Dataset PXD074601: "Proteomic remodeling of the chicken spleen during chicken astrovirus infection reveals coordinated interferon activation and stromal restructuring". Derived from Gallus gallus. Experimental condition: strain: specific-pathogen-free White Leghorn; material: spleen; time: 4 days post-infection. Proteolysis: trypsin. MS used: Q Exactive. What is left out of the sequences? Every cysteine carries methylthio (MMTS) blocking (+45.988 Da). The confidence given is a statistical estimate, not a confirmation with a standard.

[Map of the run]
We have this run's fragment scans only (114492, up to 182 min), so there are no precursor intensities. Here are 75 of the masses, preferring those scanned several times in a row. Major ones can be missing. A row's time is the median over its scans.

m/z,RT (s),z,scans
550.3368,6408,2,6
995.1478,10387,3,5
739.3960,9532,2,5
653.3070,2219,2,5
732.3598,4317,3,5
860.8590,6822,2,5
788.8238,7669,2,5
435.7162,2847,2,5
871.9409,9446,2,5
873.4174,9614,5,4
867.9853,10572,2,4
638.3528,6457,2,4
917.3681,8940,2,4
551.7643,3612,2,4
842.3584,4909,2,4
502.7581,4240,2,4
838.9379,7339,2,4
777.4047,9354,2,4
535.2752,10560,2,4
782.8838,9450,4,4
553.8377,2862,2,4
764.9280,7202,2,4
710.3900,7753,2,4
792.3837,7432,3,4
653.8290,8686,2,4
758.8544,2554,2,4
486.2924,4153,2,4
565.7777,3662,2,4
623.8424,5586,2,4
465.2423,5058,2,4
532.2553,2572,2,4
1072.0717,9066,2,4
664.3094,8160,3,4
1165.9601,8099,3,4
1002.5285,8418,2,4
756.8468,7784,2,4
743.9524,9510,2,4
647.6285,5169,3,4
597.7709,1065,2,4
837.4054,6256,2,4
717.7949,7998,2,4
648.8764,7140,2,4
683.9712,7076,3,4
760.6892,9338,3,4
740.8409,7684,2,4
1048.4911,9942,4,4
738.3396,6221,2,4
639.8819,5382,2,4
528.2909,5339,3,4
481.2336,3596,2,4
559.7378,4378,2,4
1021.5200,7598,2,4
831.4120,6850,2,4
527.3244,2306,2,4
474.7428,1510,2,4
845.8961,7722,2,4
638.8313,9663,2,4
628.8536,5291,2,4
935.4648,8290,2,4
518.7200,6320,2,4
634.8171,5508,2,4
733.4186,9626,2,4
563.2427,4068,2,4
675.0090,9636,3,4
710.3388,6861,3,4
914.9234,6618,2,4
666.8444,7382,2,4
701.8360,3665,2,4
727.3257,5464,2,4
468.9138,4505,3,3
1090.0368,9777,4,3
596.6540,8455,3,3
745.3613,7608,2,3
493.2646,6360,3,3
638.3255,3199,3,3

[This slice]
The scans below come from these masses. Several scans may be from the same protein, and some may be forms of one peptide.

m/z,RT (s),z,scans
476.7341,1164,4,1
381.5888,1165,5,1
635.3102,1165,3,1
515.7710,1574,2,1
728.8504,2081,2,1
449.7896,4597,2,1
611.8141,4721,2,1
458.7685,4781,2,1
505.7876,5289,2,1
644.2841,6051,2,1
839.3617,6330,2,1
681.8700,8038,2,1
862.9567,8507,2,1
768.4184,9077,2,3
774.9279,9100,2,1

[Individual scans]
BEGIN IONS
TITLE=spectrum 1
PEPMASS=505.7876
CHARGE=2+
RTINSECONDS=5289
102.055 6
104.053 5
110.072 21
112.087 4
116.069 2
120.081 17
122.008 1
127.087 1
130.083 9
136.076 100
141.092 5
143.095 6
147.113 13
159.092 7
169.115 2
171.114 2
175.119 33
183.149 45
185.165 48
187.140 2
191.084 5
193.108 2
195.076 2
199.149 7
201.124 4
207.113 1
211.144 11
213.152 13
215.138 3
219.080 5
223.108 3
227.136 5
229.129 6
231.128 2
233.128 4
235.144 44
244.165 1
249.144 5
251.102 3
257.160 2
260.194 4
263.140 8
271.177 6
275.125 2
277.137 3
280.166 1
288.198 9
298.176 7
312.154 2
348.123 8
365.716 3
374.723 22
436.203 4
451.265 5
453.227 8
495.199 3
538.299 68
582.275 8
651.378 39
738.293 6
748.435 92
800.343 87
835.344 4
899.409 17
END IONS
Matched peaks: immonium R-NH3 112.087; immonium Y 136.076; y1 175.119; int. PI-CO 183.149; int. IS 201.124; int. PI 211.144; int. SY-CO 223.108; a2 235.144; int. SY 251.102; b2 263.140; y2-NH3 271.177; int. PIS-H2O 280.166; y2 288.198; int. PIS 298.176; y6-H2O++ 365.716; y6++ 374.723; y3 451.265; y4 538.299; y5 651.378; y6 748.435
Top hit: VYPISYLR (confidence 99%)
From: Nucleoporin 210 (NUP210, A0A8V1A6M1)

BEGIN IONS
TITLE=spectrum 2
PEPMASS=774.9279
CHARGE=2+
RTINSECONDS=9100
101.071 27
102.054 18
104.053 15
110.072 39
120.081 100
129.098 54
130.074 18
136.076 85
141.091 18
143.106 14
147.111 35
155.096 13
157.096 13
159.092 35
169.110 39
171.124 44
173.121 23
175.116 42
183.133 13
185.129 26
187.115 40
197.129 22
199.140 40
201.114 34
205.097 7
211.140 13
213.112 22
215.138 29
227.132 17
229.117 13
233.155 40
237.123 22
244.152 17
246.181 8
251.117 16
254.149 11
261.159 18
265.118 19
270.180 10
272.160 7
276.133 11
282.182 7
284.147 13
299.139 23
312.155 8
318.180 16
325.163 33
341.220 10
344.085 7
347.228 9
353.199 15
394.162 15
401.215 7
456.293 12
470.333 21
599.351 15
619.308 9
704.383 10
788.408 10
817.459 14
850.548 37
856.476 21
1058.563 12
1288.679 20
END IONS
Matched peaks: immonium E 102.054; immonium F 120.081; y1 147.111; y2 246.181; b2 261.159; b3 318.180; b6 619.308; y6 704.383; y7 817.459; y12 1288.679
Top hit: IFGATEILDTLEVK (confidence 99%)
From: Nucleoporin 210 (NUP210, A0A8V1A6M1)

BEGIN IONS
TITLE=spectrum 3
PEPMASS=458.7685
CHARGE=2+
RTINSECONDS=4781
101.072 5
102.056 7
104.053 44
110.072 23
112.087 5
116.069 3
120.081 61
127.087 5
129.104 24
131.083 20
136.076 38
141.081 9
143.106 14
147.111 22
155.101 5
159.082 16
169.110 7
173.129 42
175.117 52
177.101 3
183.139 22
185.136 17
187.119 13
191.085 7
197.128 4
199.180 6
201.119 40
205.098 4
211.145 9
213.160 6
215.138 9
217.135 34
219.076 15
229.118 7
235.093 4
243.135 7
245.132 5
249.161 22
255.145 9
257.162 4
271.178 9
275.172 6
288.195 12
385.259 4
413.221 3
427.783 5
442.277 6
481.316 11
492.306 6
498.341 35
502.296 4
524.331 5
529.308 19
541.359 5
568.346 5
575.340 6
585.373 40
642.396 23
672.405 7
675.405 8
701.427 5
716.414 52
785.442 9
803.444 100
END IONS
Matched peaks: immonium M 104.053; immonium R-NH3 112.087; a2 173.129; y1 175.117; int. PI 211.145; y2-NH3 271.178; y4-NH3 481.316; y4 498.341; y5-NH3 568.346; y5 585.373; y6 716.414; y7-H2O 785.442; y7 803.444
Top hit: ISMSPILR (confidence 99%)
From: Nucleoporin 210 (NUP210, A0A8V1A6M1)

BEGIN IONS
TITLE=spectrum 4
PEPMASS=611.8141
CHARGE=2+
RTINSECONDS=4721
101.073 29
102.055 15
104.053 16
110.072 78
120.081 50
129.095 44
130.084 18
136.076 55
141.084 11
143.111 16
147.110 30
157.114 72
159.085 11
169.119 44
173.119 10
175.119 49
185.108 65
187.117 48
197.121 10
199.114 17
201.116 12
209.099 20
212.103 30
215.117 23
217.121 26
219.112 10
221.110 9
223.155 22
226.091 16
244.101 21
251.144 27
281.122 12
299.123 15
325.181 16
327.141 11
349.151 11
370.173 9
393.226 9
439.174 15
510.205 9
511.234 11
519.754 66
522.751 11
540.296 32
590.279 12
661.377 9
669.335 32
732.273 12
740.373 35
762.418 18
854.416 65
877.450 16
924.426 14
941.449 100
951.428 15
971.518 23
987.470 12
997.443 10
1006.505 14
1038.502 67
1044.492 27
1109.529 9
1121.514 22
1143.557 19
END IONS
Matched peaks: immonium E 102.055; immonium F 120.081; y1 175.119; int. APSN 370.173; y3 393.226; y9++ 519.754; y4 540.296; y5 669.335; y6 740.373; y7 854.416; y8-NH3 924.426; y8 941.449; y9 1038.502; y10 1109.529
Top hit: IAPSNAEFAFR (confidence 99%)
From: Serpin family A member 1 (SPIA1, A0A8V0Z1E6)

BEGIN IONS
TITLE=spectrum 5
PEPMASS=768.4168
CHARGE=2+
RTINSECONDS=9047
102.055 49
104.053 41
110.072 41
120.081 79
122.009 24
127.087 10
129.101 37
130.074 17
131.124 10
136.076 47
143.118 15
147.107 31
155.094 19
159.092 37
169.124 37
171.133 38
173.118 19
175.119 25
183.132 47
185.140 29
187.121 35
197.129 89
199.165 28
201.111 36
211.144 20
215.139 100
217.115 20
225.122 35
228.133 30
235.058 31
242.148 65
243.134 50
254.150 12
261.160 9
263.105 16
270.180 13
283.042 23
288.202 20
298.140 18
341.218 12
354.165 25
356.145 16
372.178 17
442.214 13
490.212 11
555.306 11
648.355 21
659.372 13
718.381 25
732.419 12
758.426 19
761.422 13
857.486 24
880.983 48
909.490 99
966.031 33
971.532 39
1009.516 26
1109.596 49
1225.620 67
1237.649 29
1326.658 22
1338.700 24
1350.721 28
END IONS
Matched peaks: nothing assigned
Top hit: unknown

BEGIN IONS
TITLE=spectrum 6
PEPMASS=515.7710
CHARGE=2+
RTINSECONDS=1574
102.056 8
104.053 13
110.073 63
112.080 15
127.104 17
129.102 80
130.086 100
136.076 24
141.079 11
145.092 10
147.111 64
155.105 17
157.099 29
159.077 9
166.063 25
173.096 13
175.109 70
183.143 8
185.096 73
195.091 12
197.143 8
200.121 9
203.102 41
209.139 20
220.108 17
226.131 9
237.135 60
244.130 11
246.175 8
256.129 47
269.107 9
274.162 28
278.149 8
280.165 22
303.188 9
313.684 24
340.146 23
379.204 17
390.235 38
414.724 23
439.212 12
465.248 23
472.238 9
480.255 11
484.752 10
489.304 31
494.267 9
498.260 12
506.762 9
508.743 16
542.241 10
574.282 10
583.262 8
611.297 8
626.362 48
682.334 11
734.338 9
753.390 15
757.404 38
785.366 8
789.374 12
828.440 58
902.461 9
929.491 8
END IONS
Matched peaks: immonium M 104.053; immonium H 110.073; y1-H2O 129.102; y1-NH3 130.086; y1 147.111; int. GV 157.099; a2 175.109; b2 203.102; int. HV-CO 209.139; int. HV 237.135; int. VSG 244.130; b3-H2O 256.129; int. MH 269.107; y6++ 313.684; int. AMH 340.146; y7++ 379.204; y4 390.235; y8++ 414.724; int. AMHV 439.212; y9++ 465.248; y5 489.304; precursor-H2O++ 506.762; b5 542.241; y6 626.362; y7 757.404; b8 785.366; y8 828.440; y9 929.491
Top hit: TTAMHVSGVK (confidence 99%)
From: Nucleoporin 210 (NUP210, A0A8V1A6M1)

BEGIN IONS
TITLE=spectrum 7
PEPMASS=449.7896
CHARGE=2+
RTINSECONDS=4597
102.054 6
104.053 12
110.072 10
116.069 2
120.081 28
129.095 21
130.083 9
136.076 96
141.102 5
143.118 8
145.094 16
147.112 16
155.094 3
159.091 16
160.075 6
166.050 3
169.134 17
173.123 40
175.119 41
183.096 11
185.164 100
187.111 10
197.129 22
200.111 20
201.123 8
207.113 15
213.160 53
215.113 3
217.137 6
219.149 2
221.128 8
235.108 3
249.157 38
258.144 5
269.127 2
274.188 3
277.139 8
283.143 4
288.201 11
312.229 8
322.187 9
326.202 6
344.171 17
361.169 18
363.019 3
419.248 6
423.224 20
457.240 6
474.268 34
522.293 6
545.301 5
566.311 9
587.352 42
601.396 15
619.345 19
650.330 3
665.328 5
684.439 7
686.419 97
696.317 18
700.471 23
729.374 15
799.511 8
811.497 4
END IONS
Matched peaks: immonium E 102.054; y1 175.119; a2 185.164; b2 213.160; b3 312.229; y4-NH3 457.240; y4 474.268; y5 587.352; y6 686.419; y7 799.511
Top hit: VIVLIGER (confidence 99%)
From: Nucleoporin 210 (NUP210, A0A8V1A6M1)

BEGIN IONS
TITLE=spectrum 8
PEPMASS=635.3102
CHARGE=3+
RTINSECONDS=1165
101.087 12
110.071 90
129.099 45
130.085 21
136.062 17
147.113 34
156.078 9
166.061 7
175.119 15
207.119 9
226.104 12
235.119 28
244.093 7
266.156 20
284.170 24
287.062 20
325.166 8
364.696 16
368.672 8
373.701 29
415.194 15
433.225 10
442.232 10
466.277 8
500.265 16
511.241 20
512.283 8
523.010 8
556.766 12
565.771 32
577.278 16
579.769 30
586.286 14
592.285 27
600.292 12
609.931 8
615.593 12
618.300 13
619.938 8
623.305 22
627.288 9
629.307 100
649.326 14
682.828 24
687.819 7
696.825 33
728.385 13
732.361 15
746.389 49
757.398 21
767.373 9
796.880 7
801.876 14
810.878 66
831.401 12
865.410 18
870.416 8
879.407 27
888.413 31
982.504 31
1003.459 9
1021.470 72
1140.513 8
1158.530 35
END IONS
Matched peaks: immonium H 110.071; y1-NH3 130.085; y1 147.113; int. PH 235.119; y2 284.170; y6-H2O++ 364.696; b6++ 368.672; y6++ 373.701; b3 415.194; y7-H2O++ 433.225; y7++ 442.232; b9++ 511.241; y4 512.283; b10++ 579.769; int. PHVEH 600.292; precursor-H2O+++ 629.307; b12-H2O++ 687.819; b12++ 696.825; y6-H2O 728.385; y6 746.389; b14-H2O++ 801.876; b14++ 810.878; b15++ 879.407; b9-H2O 1003.459; b9 1021.470; b10-H2O 1140.513; b10 1158.530
Top hit: EERPHSLGDHPHVEHK (confidence 90%)
From: Serpin family A member 1 (SPIA1, A0A8V0Z1E6)

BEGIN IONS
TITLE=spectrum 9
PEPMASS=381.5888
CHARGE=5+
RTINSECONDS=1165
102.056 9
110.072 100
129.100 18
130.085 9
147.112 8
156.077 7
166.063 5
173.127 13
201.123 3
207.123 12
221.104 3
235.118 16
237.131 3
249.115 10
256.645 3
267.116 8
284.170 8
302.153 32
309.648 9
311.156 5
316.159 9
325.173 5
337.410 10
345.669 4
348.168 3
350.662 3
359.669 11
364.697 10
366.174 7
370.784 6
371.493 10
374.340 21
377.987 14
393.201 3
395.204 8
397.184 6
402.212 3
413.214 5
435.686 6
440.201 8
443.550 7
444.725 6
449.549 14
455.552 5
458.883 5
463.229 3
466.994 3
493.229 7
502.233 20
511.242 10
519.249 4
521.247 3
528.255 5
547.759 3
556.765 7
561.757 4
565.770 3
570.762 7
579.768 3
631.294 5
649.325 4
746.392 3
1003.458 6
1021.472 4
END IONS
Same neutral mass as scan 8, at another charge and at about the same time. Shared peaks include scan 8's b9, b9++, b10++, y1, y2 and y6.
Matched peaks: a1 102.056; immonium H 110.072; y1-NH3 130.085; y1 147.112; int. SL-CO 173.127; int. SL 201.123; int. PH-CO 207.123; int. PH 235.118; y4++ 256.645; y2 284.170; y5++ 325.173; int. HVE-H2O 348.168; b6-H2O++ 359.669; y6-H2O++ 364.697; int. HVE 366.174; precursor-H2O^5 377.987; y3-H2O 395.204; b3-H2O 397.184; y3 413.214; b8-H2O++ 444.725; int. PHVE 463.229; b9-H2O++ 502.233; b9++ 511.242; y9-H2O++ 519.249; y9++ 528.255; b10-H2O++ 570.762; b10++ 579.768; b5-H2O 631.294; y6 746.392; b9-H2O 1003.458; b9 1021.472
Top hit: EERPHSLGDHPHVEHK (confidence 99%)
From: Serpin family A member 1 (SPIA1, A0A8V0Z1E6)

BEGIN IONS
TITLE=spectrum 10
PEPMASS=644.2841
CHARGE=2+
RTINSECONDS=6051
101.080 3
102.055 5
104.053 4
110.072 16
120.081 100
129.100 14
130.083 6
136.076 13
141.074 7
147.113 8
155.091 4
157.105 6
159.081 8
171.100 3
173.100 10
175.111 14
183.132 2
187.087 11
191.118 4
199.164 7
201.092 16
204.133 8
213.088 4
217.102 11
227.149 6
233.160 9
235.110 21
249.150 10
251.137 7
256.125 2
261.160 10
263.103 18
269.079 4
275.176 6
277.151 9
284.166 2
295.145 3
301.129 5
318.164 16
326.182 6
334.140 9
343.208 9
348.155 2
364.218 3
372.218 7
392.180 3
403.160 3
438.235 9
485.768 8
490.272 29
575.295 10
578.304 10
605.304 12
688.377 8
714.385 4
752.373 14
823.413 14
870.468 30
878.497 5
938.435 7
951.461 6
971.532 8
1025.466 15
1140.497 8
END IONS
Matched peaks: immonium F 120.081; a2 235.110; b2 263.103; y3-NH3 326.182; int. DAF 334.140; y3 343.208; y4 490.272; y5 605.304; y6 752.373; y7 823.413; y8 938.435; y9 1025.466; y10 1140.497
Top hit: FDSDAFDFPAR (confidence 99%)
From: Nucleoporin 210 (NUP210, A0A8V1A6M1)

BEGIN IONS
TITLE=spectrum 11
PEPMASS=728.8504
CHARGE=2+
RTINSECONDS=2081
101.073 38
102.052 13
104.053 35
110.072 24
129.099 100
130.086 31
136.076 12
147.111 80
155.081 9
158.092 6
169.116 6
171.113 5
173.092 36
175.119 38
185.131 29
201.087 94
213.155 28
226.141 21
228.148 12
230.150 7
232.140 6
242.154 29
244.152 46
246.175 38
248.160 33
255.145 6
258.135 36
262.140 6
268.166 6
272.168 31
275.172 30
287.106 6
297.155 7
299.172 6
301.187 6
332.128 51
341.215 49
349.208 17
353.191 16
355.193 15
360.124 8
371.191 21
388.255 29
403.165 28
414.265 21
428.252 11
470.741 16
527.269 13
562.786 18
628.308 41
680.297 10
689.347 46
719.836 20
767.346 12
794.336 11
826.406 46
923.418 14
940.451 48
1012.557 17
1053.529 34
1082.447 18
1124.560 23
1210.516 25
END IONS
Matched peaks: nothing assigned
Top hit: not identified

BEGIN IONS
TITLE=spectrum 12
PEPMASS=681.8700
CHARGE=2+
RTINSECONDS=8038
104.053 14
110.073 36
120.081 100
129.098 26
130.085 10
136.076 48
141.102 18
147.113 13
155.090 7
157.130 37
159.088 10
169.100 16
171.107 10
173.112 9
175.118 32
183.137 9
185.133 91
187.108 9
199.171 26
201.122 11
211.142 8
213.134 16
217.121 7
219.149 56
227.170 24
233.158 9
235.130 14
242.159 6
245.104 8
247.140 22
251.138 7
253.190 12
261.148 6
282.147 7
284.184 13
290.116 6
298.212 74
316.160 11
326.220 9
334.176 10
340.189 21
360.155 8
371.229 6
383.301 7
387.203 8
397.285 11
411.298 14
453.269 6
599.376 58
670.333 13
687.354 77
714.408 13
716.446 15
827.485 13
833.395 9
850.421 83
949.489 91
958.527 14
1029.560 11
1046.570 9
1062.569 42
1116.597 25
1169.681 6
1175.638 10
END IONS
Matched peaks: immonium M 104.053; immonium F 120.081; y1-NH3 130.085; y1 147.113; a2 219.149; int. SAM 290.116; b3 334.176; int. PLE 340.189; y3-H2O 371.229; b4-H2O 387.203; int. PLEI 453.269; y5 599.376; y6 714.408; y7 827.485; y8 958.527; y9 1029.560; y10 1116.597
Top hit: VFSAMIDPLEIK (confidence 99%)
From: Serpin family A member 1 (SPIA1, A0A8V0Z1E6)

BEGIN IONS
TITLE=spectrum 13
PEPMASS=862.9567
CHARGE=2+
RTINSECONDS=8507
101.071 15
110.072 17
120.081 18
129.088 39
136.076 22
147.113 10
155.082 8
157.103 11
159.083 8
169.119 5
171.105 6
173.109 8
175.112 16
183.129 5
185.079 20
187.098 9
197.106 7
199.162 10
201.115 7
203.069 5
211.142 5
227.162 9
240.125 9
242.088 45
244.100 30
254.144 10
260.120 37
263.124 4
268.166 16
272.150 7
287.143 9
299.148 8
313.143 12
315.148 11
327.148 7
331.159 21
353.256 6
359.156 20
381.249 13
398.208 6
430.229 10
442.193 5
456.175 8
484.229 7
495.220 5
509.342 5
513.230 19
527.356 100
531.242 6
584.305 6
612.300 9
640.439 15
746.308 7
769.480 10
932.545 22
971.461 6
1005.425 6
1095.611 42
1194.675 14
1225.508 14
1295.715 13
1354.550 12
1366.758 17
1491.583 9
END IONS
Matched peaks: immonium Y 136.076; y1 147.113; b2 203.069; int. IPG 268.166; a4 331.159; b4 359.156; int. IPGL 381.249; int. YYE 456.175; b6-H2O 513.230; y5 527.356; b6 531.242; b7-H2O 612.300; y6 640.439; y7 769.480; y8 932.545; y9 1095.611; y10 1194.675; y11 1295.715; y12 1366.758
Top hit: DSGVATVYYEIPGLLK (confidence 99%)
From: Nucleoporin 210 (NUP210, A0A8V1A6M1)

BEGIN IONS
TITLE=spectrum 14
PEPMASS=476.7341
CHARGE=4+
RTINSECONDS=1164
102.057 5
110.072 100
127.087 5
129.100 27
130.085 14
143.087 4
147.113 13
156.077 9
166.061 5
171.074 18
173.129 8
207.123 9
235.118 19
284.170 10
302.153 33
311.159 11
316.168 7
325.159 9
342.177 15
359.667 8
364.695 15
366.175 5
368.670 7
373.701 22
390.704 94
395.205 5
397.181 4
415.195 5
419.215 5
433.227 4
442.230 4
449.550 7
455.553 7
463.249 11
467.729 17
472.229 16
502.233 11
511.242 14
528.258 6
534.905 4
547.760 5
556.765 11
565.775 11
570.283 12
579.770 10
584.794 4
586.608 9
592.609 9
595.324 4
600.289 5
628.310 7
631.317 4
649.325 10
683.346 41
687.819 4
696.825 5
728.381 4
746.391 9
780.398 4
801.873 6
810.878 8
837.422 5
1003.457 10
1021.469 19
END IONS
Same neutral mass as scan 9, in a different charge state and at about the same time. The peaks in common include scan 9's b9, b9++, b10++, y1, y2, y6 and y9++.
Matched peaks: a1 102.057; immonium H 110.072; y1-NH3 130.085; y1 147.113; int. PH-CO 207.123; int. PH 235.118; y2 284.170; y5-H2O++ 316.168; b5++ 325.159; b6-H2O++ 359.667; y6-H2O++ 364.695; int. HVE 366.175; b6++ 368.670; y6++ 373.701; y3-H2O 395.205; b3-H2O 397.181; b3 415.195; y11+++ 419.215; y7-H2O++ 433.227; y7++ 442.230; precursor-H2O++++ 472.229; b9-H2O++ 502.233; b9++ 511.242; y9++ 528.258; b10++ 579.770; y10++ 584.794; b15+++ 586.608; int. PHVEH 600.289; y11++ 628.310; b12-H2O++ 687.819; b12++ 696.825; y6-H2O 728.381; y6 746.391; b14-H2O++ 801.873; b14++ 810.878; b9-H2O 1003.457; b9 1021.469
Top hit: EERPHSLGDHPHVEHK (confidence 99%)
From: Serpin family A member 1 (SPIA1, A0A8V0Z1E6)

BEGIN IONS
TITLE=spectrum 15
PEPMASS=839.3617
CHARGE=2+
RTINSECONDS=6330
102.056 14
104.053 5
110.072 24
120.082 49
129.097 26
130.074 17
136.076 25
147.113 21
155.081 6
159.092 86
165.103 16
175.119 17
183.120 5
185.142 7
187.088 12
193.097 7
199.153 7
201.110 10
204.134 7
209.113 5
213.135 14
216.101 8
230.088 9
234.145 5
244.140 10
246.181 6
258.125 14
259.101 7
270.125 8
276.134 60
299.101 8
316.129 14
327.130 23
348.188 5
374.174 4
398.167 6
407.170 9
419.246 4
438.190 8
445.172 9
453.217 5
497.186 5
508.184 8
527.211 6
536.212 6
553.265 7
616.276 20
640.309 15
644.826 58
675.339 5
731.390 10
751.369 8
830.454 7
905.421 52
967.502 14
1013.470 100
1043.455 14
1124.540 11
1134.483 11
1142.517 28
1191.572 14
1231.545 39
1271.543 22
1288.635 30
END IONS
Matched peaks: immonium E 102.056; immonium F 120.082; immonium Y 136.076; immonium W 159.092; y1 175.119; a2 193.097; int. EPF 374.174; b3 407.170; int. WEE 445.172; int. FESY 527.211; b4 536.212; y4 553.265; y5 640.309; y8 1013.470; y9 1142.517; y10 1271.543
Top hit: GYWEEPFESYNTR (confidence 99%)
From: Serpin family A member 1 (SPIA1, A0A8V0Z1E6)

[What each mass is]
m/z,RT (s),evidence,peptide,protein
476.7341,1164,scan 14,EERPHSLGDHPHVEHK,SPIA1
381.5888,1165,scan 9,EERPHSLGDHPHVEHK,SPIA1
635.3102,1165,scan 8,EERPHSLGDHPHVEHK,SPIA1
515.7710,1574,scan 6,TTAMHVSGVK,NUP210
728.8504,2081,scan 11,unknown,-
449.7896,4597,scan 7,VIVLIGER,NUP210
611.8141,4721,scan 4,IAPSNAEFAFR,SPIA1
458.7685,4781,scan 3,ISMSPILR,NUP210
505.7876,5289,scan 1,VYPISYLR,NUP210
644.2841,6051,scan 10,FDSDAFDFPAR,NUP210
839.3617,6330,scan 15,GYWEEPFESYNTR,SPIA1
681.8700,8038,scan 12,VFSAMIDPLEIK,SPIA1
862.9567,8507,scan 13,DSGVATVYYEIPGLLK,NUP210
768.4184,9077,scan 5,unknown,-
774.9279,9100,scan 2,IFGATEILDTLEVK,NUP210

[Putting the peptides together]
- Scans 1, 2, 3, 6, 7, 10 and 13: 7 peptides of Nucleoporin 210 (NUP210, A0A8V1A6M1). These scans cover residues 1367-1382, 1524-1539, 1552-1561, 1572-1579, 1610-1620 and 1706-1719 of its 1928 residues.
- Scans 4, 8, 9, 12, 14 and 15: 4 peptides of Serpin family A member 1 (SPIA1, A0A8V0Z1E6). These scans cover residues 30-45, 52-62, 218-230 and 383-394 of its 425 residues.